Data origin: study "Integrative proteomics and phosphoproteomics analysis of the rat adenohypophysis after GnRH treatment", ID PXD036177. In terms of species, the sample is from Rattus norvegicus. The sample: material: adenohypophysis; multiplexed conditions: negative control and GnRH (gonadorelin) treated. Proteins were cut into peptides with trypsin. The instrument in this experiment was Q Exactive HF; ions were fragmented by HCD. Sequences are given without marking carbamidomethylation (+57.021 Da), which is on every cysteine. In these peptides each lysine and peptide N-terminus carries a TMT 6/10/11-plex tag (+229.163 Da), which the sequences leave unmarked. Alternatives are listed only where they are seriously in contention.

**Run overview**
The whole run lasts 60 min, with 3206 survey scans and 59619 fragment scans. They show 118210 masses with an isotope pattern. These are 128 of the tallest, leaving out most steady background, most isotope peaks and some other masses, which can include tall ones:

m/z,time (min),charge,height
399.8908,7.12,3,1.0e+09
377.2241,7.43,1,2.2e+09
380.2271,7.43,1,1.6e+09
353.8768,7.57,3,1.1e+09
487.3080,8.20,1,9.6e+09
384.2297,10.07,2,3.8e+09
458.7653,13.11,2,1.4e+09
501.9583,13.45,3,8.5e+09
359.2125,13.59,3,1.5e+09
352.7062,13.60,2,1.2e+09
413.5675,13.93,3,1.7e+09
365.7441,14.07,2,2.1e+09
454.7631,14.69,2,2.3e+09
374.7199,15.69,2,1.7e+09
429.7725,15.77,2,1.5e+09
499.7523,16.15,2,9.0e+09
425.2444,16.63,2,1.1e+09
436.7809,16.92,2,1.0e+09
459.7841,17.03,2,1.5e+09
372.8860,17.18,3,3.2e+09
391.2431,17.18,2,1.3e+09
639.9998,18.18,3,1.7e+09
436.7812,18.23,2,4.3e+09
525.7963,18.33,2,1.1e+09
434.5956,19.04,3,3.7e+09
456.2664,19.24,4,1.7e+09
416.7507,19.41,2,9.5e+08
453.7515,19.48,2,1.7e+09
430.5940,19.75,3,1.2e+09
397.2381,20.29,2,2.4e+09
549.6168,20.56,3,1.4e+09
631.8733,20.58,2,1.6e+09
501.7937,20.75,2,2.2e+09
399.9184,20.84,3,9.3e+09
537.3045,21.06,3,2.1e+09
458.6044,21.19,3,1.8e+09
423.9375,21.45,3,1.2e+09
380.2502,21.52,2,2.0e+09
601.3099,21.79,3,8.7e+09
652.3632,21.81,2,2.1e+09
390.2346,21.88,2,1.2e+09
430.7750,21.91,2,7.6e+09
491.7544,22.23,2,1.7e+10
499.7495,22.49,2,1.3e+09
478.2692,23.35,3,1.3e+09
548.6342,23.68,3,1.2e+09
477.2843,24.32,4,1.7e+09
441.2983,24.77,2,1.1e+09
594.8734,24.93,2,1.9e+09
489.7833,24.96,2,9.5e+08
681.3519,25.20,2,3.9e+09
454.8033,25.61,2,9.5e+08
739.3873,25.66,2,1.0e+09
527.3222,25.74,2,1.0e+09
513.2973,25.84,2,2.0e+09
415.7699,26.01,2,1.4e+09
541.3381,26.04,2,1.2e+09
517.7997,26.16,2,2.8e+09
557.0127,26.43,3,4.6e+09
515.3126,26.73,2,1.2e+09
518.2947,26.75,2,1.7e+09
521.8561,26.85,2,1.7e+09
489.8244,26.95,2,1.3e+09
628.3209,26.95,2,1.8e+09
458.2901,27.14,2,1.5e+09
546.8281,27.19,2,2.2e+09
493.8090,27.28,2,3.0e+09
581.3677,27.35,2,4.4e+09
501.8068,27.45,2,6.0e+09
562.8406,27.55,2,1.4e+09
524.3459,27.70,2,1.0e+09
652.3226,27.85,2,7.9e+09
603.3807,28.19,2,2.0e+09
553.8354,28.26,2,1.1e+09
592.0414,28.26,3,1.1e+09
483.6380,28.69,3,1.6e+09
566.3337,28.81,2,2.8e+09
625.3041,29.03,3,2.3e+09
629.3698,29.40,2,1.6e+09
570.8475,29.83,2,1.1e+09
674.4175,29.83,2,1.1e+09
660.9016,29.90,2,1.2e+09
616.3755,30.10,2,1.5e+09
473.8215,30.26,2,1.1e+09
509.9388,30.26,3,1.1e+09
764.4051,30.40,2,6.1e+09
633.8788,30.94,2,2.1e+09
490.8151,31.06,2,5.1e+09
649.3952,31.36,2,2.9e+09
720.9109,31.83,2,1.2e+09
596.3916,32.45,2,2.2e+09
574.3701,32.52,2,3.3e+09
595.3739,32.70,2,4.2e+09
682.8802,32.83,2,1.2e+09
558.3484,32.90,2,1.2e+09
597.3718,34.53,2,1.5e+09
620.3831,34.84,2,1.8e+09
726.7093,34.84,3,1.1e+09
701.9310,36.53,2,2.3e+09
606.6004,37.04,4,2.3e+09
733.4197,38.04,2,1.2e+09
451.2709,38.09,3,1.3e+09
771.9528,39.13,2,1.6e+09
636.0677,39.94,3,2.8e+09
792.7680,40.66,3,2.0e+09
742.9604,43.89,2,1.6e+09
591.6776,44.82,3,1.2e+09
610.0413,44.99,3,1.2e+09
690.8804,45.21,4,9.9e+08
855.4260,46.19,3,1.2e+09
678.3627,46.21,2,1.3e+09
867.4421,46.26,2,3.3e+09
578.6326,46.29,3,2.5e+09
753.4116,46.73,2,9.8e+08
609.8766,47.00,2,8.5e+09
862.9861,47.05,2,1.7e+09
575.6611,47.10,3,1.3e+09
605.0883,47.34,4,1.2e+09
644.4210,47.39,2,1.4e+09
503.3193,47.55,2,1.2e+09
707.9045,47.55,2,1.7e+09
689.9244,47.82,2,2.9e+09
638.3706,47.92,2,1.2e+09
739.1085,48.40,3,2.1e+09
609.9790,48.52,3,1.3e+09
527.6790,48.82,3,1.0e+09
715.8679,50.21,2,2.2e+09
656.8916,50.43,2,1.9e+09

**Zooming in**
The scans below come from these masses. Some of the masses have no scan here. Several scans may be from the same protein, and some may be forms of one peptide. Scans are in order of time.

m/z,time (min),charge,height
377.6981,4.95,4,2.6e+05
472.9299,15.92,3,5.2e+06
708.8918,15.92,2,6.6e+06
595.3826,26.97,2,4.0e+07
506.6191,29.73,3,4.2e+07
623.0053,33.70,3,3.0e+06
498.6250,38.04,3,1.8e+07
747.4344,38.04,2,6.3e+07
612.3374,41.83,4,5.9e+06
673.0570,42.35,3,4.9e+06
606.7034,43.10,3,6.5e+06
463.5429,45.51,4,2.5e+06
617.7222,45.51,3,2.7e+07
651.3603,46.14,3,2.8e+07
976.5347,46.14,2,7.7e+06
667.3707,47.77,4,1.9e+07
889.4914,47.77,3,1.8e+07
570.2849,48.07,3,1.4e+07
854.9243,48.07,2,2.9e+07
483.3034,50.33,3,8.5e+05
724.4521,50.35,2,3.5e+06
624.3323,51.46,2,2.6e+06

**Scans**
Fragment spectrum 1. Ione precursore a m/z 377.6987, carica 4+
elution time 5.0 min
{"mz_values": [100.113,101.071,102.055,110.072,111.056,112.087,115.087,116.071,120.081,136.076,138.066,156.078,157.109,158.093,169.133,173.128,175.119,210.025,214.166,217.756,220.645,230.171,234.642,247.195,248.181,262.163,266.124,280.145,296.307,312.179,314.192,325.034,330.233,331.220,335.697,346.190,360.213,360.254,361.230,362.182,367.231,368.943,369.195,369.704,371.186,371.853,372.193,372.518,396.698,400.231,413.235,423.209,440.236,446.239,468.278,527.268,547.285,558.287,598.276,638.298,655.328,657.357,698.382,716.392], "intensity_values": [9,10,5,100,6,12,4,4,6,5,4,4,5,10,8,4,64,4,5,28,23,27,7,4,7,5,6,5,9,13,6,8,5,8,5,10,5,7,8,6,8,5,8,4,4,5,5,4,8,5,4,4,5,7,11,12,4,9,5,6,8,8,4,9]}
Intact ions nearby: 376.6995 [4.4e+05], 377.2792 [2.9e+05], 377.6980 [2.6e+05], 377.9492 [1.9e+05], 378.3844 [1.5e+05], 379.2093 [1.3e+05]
Marked peaks: y1 +R 175.12; y2 +H 312.18; y3 +Q 440.24; y4 +S 527.27; y5 +Q 655.33; y6^2+ +H 396.70; b1 +T 331.22; b2 +H 468.28; b2^2+ 234.64; b4 +TF 716.39; y1-H2O 157.11; y1-NH3 158.09; y3-NH3 423.21; y5-NH3 638.30; b4-H2O 698.38; int(HQ) 266.12; imm(Q) 101.07; imm(H) 110.07; imm(R-NH3) 112.09; imm(F) 120.08; cleaved tag 230.17
Peptide matches:
1. THTFHQSQHR (prob. 0.99)
Source protein: Periphilin 1 (Pphln1, A0A8I6A7X8)

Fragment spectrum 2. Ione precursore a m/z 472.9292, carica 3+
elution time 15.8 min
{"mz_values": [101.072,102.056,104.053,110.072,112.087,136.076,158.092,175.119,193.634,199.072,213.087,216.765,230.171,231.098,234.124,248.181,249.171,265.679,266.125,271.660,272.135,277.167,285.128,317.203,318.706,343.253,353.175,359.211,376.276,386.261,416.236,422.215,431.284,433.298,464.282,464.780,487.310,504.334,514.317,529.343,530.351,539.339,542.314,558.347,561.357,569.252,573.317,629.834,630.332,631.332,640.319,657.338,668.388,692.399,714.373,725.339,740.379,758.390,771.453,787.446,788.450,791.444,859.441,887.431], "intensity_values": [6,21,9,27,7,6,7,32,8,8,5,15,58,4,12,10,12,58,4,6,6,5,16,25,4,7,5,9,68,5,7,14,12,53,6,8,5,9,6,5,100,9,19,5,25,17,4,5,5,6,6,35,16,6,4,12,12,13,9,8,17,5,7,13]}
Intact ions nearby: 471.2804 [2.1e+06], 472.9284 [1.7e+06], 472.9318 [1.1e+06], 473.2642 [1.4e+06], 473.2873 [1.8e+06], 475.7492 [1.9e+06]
Marked peaks: y1 +K 376.28; y2 +G 433.30; y3 +P 530.35; y3^2+ 265.68; b1 +S 317.20; b3 +PQ 542.31; b4 +D 657.34; b5 +T 758.39; b6 +E 887.43; b4-NH3 640.32; b5-H2O 740.38; a2 386.26; a3 514.32; a6 859.44; int(TE-H2O) 213.09; int(TE) 231.10; imm(Q) 101.07; imm(E) 102.06; cleaved tag 230.17
Peptide matches:
1. SPQDTEPGK (prob. 0.99)
Source protein: Prostate androgen-regulated mucin-like protein 1 homolog (Parm1, Q6P9X9)

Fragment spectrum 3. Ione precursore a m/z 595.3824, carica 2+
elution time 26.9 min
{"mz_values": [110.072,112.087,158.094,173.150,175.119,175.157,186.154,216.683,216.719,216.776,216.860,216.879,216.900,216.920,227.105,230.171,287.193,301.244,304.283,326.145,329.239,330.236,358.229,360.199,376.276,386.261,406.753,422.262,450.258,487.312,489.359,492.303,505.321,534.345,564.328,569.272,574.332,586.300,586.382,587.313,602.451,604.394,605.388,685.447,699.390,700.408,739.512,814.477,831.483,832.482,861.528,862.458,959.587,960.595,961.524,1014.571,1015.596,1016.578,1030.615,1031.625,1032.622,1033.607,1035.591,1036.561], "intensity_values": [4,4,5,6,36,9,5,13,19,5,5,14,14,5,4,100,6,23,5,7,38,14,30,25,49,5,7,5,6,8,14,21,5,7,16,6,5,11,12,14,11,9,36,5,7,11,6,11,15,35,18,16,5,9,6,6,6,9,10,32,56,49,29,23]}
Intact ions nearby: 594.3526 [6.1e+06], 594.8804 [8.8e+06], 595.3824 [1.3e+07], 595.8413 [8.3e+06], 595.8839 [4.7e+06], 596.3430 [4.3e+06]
Marked peaks: y1 +K 376.28; y2 +E 505.32; y3 +V 604.39; y6 +GTV 861.53; b1 +V 329.24; b2 +G 386.26; b3 +T 487.31; b4 +V 586.38; b5 +V 685.45; b6 +E 814.48; y6-H2O^2+ 422.26; a1 301.24; cleaved tag 230.17
Peptide matches:
1. VGTVVEK (prob. 0.98)
Source protein: Bis(5'-adenosyl)-triphosphatase (Fhit, Q9JIX3)

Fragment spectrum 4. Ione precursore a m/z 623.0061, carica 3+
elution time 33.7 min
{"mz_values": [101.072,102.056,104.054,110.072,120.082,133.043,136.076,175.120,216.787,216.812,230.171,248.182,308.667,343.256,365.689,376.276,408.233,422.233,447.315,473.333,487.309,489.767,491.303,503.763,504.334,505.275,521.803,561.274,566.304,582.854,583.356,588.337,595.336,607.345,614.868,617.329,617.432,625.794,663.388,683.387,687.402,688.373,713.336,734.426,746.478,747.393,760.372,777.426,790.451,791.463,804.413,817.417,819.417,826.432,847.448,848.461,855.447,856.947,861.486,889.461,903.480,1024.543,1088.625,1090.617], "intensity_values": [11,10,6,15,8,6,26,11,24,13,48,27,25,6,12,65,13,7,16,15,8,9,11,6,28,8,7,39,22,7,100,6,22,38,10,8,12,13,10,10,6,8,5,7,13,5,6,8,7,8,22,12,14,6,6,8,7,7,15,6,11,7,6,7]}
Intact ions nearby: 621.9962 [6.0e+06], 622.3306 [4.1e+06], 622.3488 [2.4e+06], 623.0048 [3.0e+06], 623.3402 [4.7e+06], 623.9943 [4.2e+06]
Marked peaks: y1 +K 376.28; y2 +Q 504.33; y5 +DEL 861.49; y6 +Y 1024.54; b3^2+ +RN[+0.9840]D 308.67; b4^2+ +N 365.69; b5^2+ +I 422.23; b6^2+ +Y 503.76; b7^2+ +D 561.27; b8^2+ +E 625.79; y2-NH3 487.31; b4-NH3 713.34; b5-NH3 826.43; a3 588.34; precursor-NH3^3+ 617.33; imm(Q) 101.07; imm(E) 102.06; imm(Y) 136.08; cleaved tag 230.17
Peptide matches:
1. RN[+0.9840]DNIYDELQK (prob. 0.95)
Source protein: Bis(5'-adenosyl)-triphosphatase (Fhit, Q9JIX3)

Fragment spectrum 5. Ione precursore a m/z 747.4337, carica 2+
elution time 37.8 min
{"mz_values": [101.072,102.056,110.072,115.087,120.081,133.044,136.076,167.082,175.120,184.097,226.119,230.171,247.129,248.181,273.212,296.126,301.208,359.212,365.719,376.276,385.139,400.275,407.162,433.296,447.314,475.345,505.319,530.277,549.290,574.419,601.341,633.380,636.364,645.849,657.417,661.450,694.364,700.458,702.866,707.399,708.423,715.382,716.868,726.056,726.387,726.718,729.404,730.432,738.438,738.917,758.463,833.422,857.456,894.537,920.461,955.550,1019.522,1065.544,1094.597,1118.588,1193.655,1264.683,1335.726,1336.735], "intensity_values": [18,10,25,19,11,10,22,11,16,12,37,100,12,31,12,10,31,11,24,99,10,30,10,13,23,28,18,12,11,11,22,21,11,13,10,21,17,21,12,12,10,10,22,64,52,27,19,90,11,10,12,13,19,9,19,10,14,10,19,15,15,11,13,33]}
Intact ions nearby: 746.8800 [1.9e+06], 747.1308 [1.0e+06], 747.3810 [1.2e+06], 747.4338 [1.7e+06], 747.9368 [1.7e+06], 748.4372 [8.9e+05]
Marked peaks: y1 +K 376.28; y2 +V 475.35; y3 +V 574.42; y4 +S 661.45; y7 +CCL 1094.60; y8 +V 1193.66; b1 +A 301.21; b2 +V 400.28; b5 +CCL 833.42; b6 +S 920.46; b7 +V 1019.52; b8 +V 1118.59; a1 273.21; precursor-H2O^2+ 738.44; precursor-NH3^2+ 738.92; imm(C(cam)) 133.04; cleaved tag 230.17
Peptide matches:
1. AVCCLSVVK (prob. 0.99)
Source protein: THUMP domain containing 1 (AABR07005588.1, A0ABK0LET2)

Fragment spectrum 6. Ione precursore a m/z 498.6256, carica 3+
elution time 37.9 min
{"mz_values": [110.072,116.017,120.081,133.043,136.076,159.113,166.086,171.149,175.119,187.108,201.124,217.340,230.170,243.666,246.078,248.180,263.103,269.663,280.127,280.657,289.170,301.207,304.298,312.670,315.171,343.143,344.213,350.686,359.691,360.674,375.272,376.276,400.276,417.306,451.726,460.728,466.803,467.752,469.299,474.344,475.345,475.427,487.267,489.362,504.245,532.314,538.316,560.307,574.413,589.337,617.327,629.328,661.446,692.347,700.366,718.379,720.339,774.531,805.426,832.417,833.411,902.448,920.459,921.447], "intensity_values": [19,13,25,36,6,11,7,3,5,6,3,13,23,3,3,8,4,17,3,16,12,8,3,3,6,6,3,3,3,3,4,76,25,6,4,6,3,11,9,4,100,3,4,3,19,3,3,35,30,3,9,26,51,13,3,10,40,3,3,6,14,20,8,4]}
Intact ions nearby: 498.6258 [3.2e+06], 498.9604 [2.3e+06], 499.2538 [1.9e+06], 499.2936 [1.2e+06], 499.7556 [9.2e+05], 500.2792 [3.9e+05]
Same neutral mass as scan 5, in a different charge state and at about the same time. The peaks in common include scan 5's b1, b2, b6, y1, y2, y3 and y4.
Marked peaks: y1 +K 376.28; y2 +V 475.35; y3 +V 574.41; y4 +S 661.45; y5 +L 774.53; b1 +A 301.21; b2 +V 400.28; b3 +C 560.31; b4 +C 720.34; b6 +LS 920.46; b6-H2O 902.45; a3 532.31; a4 692.35; int(SV-CO) 159.11; int(SV) 187.11; int(LS) 201.12; imm(C(cam)) 133.04; cleaved tag 230.17
Peptide matches:
1. AVCCLSVVK (prob. 0.99)
Source protein: THUMP domain containing 1 (AABR07005588.1, A0ABK0LET2)

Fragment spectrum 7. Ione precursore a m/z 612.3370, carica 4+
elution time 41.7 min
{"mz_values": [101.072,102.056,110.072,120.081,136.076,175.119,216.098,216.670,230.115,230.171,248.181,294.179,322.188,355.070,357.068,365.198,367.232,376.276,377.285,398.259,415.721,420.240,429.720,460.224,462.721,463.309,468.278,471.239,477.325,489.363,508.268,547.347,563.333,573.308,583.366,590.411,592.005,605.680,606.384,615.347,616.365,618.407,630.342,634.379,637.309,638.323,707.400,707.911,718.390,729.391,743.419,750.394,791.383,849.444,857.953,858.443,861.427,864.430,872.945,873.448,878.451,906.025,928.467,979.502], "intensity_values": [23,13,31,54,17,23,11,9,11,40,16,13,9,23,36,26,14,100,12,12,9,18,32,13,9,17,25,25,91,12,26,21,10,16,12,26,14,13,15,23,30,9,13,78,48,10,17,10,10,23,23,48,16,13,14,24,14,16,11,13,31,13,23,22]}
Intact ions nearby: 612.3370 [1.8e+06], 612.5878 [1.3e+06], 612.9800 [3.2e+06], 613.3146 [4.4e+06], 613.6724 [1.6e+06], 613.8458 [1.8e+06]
Marked peaks: y1 +K 376.28; y2 +T 477.33; y3 +L 590.41; y14^2+ 857.95; b3 +FIG 547.35; b4 +S 634.38; b15^2+ 864.43; b16^2+ +Q 928.47; y14-NH3^2+ 849.44; b4-H2O 616.37; a4 606.38; int(YIGH) 471.24; imm(Q) 101.07; imm(E) 102.06; imm(H) 110.07; imm(F) 120.08; imm(Y) 136.08; cleaved tag 230.17
Peptide matches:
1. FIGSPPGYIGHEEGGQLTK selected as M+1 (prob. 0.90)
Source protein: Mitochondrial disaggregase (Clpb, Q9WTT2)

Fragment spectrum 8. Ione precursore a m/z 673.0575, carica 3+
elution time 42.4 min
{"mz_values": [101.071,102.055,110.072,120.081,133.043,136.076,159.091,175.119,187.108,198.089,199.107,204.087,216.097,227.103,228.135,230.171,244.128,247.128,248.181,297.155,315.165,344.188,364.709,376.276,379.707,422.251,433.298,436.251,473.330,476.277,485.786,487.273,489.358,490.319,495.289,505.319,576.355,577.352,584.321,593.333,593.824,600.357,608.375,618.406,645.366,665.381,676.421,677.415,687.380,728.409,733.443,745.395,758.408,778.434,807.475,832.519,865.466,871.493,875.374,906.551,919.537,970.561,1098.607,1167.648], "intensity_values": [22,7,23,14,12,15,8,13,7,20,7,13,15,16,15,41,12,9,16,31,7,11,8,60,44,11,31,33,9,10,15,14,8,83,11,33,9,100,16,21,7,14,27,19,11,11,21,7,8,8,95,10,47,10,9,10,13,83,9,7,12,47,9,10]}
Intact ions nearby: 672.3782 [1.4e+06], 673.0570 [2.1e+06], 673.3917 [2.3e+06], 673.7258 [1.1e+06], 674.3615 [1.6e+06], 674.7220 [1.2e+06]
Marked peaks: y1 +K 376.28; y2 +G 433.30; y3 +G 490.32; y4 +S 577.35; y5 +V 676.42; y6 +G 733.44; y7 +V 832.52; y8 +S 919.54; b2 +VM[+15.9949] 476.28; b5 +PNA 758.41; b6 +I 871.49; b7 +V 970.56; b9-H2O 1167.65; int(SV) 187.11; int(QS-H2O) 198.09; int(QS) 216.10; int(VQ) 228.14; int(SVG) 244.13; int(VQS-H2O) 297.16; int(VQS) 315.17; imm(Q) 101.07; cleaved tag 230.17
Peptide matches:
1. VM[+15.9949]PNAIVQSVGVSGGK (prob. 0.99)
Source protein: Apoptosis-inducing factor 1, mitochondrial (Aifm1, Q9JM53)

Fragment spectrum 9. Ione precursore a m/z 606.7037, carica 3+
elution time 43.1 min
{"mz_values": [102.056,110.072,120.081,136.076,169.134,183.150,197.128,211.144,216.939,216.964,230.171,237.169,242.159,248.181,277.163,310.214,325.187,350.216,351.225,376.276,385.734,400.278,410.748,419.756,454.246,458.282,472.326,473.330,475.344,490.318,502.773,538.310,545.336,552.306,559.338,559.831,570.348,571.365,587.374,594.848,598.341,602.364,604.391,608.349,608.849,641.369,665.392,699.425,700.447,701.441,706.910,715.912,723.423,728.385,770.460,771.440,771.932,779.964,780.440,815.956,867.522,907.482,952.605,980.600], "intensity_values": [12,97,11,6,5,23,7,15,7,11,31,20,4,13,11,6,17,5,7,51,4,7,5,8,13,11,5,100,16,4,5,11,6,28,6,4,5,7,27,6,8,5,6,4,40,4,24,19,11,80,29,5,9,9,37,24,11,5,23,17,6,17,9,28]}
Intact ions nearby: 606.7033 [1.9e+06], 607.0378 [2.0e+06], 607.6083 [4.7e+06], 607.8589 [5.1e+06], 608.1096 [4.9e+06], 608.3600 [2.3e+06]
Marked peaks: y2 +KV 475.34; y3 +E 604.39; y4 +P 701.44; y4^2+ 351.23; y5^2+ +H 419.76; b2 +LD 458.28; b3 +I 571.37; b4 +Q 699.43; b5 +A 770.46; b6 +P 867.52; b7 +L 980.60; b8^2+ +H 559.34; y5-H2O^2+ 410.75; a7 952.61; imm(E) 102.06; imm(H) 110.07; cleaved tag 230.17
Peptide matches:
1. LDIQAPLHPEKV (prob. 0.99)
Source protein: Mitochondrial disaggregase (Clpb, Q9WTT2)

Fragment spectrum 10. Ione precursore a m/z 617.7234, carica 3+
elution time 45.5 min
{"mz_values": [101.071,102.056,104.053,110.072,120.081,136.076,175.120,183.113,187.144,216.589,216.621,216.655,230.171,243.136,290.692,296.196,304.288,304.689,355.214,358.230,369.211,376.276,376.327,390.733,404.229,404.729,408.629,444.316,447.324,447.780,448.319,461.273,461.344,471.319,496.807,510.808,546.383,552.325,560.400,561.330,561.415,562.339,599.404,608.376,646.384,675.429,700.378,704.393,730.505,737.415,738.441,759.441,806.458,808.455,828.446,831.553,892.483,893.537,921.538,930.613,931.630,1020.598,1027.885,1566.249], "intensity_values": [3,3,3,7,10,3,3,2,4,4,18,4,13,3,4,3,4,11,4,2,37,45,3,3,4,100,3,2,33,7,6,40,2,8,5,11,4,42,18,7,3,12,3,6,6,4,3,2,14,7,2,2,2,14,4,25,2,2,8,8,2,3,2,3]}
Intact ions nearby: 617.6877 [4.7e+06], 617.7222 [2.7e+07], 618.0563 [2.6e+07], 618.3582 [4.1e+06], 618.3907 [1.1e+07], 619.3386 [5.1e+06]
Marked peaks: y1 +K 376.28; y3 +LA 560.40; y5 +LG 730.51; y6 +T 831.55; y7 +V 930.61; b1 +Q 358.23; b2 +L 471.32; b3 +H 608.38; b3^2+ 304.69; b4 +E 737.42; b4^2+ 369.21; b5 +A 808.46; b5^2+ 404.73; b6 +I 921.54; b6^2+ 461.27; b7 +V 1020.60; b7^2+ 510.81; b8^2+ +T 561.33; b10^2+ +LG 646.38; b12^2+ +LA 738.44; b8-H2O^2+ 552.33; a6 893.54; imm(Q) 101.07; imm(E) 102.06; imm(H) 110.07; cleaved tag 230.17
Peptide matches:
1. QLHEAIVTLGLAK (prob. 0.99)
Source protein: Leucine-rich PPR motif-containing protein, mitochondrial (Lrpprc, Q5SGE0)

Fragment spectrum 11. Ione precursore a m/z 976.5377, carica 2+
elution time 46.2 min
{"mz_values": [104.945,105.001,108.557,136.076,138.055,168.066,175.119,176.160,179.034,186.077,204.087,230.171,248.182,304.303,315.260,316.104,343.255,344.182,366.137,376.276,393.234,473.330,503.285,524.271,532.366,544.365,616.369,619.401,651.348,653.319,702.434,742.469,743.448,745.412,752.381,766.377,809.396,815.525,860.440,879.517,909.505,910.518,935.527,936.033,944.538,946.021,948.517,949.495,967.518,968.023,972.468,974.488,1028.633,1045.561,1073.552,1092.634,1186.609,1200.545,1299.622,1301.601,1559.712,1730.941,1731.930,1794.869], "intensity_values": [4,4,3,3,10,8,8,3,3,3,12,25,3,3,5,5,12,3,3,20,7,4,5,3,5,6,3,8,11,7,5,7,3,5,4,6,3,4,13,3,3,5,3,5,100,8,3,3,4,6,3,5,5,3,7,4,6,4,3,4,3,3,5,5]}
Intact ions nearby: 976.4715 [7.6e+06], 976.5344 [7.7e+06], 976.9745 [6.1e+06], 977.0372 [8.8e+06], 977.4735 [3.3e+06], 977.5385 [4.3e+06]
Marked peaks: y1 +K 376.28; y3 +GV 532.37; y4 +S 619.40; y6 +LM[+15.9949] 879.52; y8 +NV 1092.63; b1 +I 343.26; b2 +C 503.29; b3 +L 616.37; b4 +E 745.41; b5 +D 860.44; b6 +N 974.49; b7 +V 1073.55; y5-CH4SO 702.43; y6-CH4SO 815.53; y8-CH4SO 1028.63; a1 315.26; a7 1045.56; precursor-CH4SO^2+ 944.54; precursor-NH3^2+ 968.02; cleaved tag 230.17
Peptide matches:
1. ICLEDNVLM[+15.9949]SGVK (prob. 0.99)
Source protein: Protein FAM3C (Fam3c, Q810F4)

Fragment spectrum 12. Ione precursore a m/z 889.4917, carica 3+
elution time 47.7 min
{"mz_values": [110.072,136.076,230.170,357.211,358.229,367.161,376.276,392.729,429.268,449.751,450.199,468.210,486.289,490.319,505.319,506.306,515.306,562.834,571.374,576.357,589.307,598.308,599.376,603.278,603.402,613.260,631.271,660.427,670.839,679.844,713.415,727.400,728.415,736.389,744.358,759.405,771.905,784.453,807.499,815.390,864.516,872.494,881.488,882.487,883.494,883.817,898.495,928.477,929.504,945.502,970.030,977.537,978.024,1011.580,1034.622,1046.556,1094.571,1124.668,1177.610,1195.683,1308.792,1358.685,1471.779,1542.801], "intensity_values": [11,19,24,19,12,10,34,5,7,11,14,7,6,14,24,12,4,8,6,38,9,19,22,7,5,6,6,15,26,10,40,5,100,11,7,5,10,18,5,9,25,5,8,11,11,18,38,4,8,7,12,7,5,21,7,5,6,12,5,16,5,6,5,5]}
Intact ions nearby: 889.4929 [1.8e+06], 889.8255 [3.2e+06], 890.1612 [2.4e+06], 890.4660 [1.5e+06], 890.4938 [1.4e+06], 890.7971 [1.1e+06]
Marked peaks: y1 +K 376.28; y2 +E 505.32; y3 +A 576.36; y4 +H 713.42; y4^2+ 357.21; y5 +A 784.45; y5^2+ 392.73; y6 +N 898.50; y6^2+ 449.75; y7 +L 1011.58; y8 +L 1124.67; y8^2+ 562.83; y10 +LA 1308.79; y16^2+ 970.03; b1 +Q 358.23; b2 +A 429.27; b3 +G 486.29; b4 +I 599.38; b5 +E 728.42; b7 +PG 882.49; b9 +PD 1094.57; b11 +TY 1358.69; b12 +L 1471.78; b13 +A 1542.80; b10-H2O 1177.61; a4 571.37; precursor-H2O^3+ 883.49; precursor-NH3^3+ 883.82; int(PGPD) 367.16; int(PGPDT) 468.21; int(PGPDTY) 631.27; imm(H) 110.07; imm(Y) 136.08; cleaved tag 230.17
Peptide matches:
1. QAGIEPGPDTYLALLNAHAEK (prob. 0.99)
Source protein: Leucine-rich PPR motif-containing protein, mitochondrial (Lrpprc, Q5SGE0)

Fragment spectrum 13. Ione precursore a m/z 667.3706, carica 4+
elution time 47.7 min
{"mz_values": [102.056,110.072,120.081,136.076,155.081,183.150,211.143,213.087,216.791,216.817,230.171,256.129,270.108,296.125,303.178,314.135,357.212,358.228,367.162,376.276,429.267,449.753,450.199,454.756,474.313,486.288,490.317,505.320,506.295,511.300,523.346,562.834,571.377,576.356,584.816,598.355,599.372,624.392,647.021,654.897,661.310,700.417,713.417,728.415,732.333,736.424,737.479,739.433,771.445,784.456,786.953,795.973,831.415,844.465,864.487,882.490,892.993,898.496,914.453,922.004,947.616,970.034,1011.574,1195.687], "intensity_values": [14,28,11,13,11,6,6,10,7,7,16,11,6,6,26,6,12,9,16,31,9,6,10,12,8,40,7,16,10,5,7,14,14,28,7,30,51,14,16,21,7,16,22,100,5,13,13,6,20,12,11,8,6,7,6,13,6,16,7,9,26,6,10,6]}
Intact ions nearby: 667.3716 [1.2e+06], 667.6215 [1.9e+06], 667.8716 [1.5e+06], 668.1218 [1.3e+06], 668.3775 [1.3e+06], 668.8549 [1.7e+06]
Same neutral mass as scan 12, in a different charge state and at about the same time. The peaks in common include that scan's y4, y4^2+, y5, y6, y6^2+, y7, y8^2+ and y16^2+.
Marked peaks: y1 +K 376.28; y2 +E 505.32; y3 +A 576.36; y4 +H 713.42; y4^2+ 357.21; y5 +A 784.46; y6 +N 898.50; y6^2+ 449.75; y7 +L 1011.57; y7^2+ 506.30; y8^2+ +L 562.83; y9^2+ +A 598.36; y10^2+ +L 654.90; y11^2+ +Y 736.42; y12^2+ +T 786.95; y13^2+ +D 844.47; y14^2+ +P 892.99; y16^2+ +PG 970.03; y16^3+ 647.02; b1 +Q 358.23; b2 +A 429.27; b3 +G 486.29; b4 +I 599.37; b5 +E 728.42; b7 +PG 882.49; b7-H2O 864.49; a4 571.38; a5 700.42; int(PG) 155.08; int(PD) 213.09; int(GPD) 270.11; int(PDT-H2O) 296.13; int(PDT) 314.14; int(PGPD) 367.16; imm(E) 102.06; imm(H) 110.07; imm(Y) 136.08; cleaved tag 230.17
Peptide matches:
1. QAGIEPGPDTYLALLNAHAEK (prob. 0.99)
Source protein: Leucine-rich PPR motif-containing protein, mitochondrial (Lrpprc, Q5SGE0)

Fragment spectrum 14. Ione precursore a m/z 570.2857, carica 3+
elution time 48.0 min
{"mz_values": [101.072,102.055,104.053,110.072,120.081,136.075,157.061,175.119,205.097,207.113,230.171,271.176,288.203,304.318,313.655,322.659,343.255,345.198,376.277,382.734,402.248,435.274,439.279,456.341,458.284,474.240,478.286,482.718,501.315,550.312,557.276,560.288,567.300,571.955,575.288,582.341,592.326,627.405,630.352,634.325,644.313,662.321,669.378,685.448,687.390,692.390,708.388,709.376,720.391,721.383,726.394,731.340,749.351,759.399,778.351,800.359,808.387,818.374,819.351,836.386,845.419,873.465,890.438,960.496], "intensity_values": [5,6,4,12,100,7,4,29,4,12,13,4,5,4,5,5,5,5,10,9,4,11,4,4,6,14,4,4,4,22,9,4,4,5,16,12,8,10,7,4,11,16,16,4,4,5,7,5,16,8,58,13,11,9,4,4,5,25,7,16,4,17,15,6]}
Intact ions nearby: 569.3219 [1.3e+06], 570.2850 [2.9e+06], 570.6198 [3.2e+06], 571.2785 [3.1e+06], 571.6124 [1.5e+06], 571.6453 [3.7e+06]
Marked peaks: y1 +R 175.12; y2 +L 288.20; y3 +F 435.27; y4 +F 582.34; y5 +S 669.38; y6 +G 726.39; y7 +F 873.47; y8 +S 960.50; b1 +D 345.20; b2 +E 474.24; b3 +T 575.29; b4 +S 662.32; b5 +S 749.35; b6 +S 836.39; y2-NH3 271.18; y6-H2O 708.39; b3-H2O 557.28; b4-H2O 644.31; b5-H2O 731.34; b6-H2O 818.37; a4 634.33; a6 808.39; int(FG) 205.10; imm(E) 102.06; imm(F) 120.08; cleaved tag 230.17
Peptide matches:
1. DETSSSFGSFFLR (prob. 0.99)
Source protein: Leucine-rich PPR motif-containing protein, mitochondrial (Lrpprc, Q5SGE0)

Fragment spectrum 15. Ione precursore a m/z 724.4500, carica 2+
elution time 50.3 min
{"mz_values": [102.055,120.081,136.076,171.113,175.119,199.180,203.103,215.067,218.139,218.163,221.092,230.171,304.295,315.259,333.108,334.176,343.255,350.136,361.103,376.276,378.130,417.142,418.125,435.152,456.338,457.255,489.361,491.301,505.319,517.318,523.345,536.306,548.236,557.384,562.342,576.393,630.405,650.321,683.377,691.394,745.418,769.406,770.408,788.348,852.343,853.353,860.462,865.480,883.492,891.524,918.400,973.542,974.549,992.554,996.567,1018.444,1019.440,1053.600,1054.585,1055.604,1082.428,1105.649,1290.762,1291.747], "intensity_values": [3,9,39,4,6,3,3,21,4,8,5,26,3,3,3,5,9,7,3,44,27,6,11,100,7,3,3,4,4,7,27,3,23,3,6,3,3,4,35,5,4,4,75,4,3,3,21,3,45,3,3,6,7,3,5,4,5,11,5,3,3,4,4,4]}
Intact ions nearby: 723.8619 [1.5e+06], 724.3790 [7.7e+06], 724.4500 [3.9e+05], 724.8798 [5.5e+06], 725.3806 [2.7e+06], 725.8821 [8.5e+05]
Marked peaks: y1 +K 376.28; y2 +E 505.32; y3 +W 691.39; y5 +SL 891.52; y6 +T 992.55; y7 +L 1105.65; b1 +L 343.26; b2 +L 456.34; b3 +T 557.38; y6-H2O 974.55; a1 315.26; imm(E) 102.06; cleaved tag 230.17
Peptide matches:
1. LLTSLWEK (prob. 0.90)
Source protein: Focadhesin (Focad, F1LU27)
Another precursor seems to contribute: SSLLDDLLTESEDM[+15.9949]AQR (3+, m/z 723.36): y1 175.12; b3 517.32; b4 630.41; b6 860.46; b7 973.54

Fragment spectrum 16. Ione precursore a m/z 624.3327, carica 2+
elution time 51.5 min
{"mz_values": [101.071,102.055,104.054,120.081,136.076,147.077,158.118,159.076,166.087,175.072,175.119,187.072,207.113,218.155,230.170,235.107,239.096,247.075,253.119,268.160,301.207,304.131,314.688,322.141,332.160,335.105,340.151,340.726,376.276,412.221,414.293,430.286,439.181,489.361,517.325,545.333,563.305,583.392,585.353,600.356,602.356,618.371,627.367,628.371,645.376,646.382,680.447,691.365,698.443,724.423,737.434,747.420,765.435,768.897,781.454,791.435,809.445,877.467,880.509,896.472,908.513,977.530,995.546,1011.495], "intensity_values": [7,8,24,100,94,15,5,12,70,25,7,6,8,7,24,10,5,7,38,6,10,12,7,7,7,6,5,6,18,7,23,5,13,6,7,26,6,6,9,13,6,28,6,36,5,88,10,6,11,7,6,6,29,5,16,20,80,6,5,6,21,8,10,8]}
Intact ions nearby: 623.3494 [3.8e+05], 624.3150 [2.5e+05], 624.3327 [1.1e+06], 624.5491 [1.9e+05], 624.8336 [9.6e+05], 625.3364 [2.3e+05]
Marked peaks: y1 +F 166.09; y2 +S 253.12; y3 +S 340.15; b1 +A 301.21; b2 +I 414.29; b3 +M 545.33; b4 +T 646.38; b5 +Y 809.45; b6 +V 908.51; b7 +S 995.55; y2-H2O 235.11; y3-H2O 322.14; b4-H2O 628.37; b5-H2O 791.44; b7-H2O 977.53; a5 781.45; int(SS-CO) 147.08; int(SS) 175.07; imm(M) 104.05; imm(F) 120.08; imm(Y) 136.08; cleaved tag 230.17
Peptide matches:
1. AIMTYVSSF (prob. 0.99)
Source protein: Alpha-actinin-4 (Actn4, Q9QXQ0) (or a close relative)

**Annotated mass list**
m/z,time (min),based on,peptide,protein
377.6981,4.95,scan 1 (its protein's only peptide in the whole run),THTFHQSQHR,Pphln1 (rests on one peptide)
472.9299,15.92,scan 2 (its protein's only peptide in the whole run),SPQDTEPGK,Parm1 (rests on one peptide)
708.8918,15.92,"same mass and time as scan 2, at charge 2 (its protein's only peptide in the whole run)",SPQDTEPGK,Parm1 (rests on one peptide)
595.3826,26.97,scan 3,VGTVVEK,Fhit
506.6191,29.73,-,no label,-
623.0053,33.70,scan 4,RN[+0.9840]DNIYDELQK,Fhit
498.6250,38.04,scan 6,AVCCLSVVK,THUMP domain containing 1 (A0ABK0LET2)
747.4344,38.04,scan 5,AVCCLSVVK,THUMP domain containing 1 (A0ABK0LET2)
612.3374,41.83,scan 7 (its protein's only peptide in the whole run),FIGSPPGYIGHEEGGQLTK selected as M+1,Clpb (rests on one peptide)
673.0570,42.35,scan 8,VM[+15.9949]PNAIVQSVGVSGGK,Aifm1
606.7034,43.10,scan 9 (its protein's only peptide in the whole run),LDIQAPLHPEKV,Clpb (rests on one peptide)
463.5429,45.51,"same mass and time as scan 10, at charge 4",QLHEAIVTLGLAK,Lrpprc
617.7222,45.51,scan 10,QLHEAIVTLGLAK,Lrpprc
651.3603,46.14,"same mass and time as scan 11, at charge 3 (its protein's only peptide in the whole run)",ICLEDNVLM[+15.9949]SGVK,Fam3c (rests on one peptide)
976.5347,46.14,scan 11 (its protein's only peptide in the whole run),ICLEDNVLM[+15.9949]SGVK,Fam3c (rests on one peptide)
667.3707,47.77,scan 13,QAGIEPGPDTYLALLNAHAEK,Lrpprc
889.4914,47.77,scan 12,QAGIEPGPDTYLALLNAHAEK,Lrpprc
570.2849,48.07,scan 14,DETSSSFGSFFLR,Lrpprc
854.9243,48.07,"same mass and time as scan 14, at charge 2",DETSSSFGSFFLR,Lrpprc
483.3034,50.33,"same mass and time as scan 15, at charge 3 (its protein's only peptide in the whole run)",LLTSLWEK,Focad (rests on one peptide)
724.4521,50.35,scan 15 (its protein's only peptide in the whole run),LLTSLWEK,Focad (rests on one peptide)
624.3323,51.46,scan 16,AIMTYVSSF,Actn4 (or a close relative)

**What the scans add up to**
- Scans 3 and 4: 2 peptides of Bis(5'-adenosyl)-triphosphatase (Fhit, Q9JIX3). These scans cover residues 65-71 and 109-119 of its 150 residues.
- Scans 7 and 9: 2 peptides of Mitochondrial disaggregase (Clpb, Q9WTT2). These scans cover residues 393-411 and 662-673 of its 677 residues.
- Scans 10, 12, 13 and 14: 3 peptides of Leucine-rich PPR motif-containing protein, mitochondrial (Lrpprc, Q5SGE0). These scans cover residues 259-279, 365-377 and 806-818 of its 1392 residues.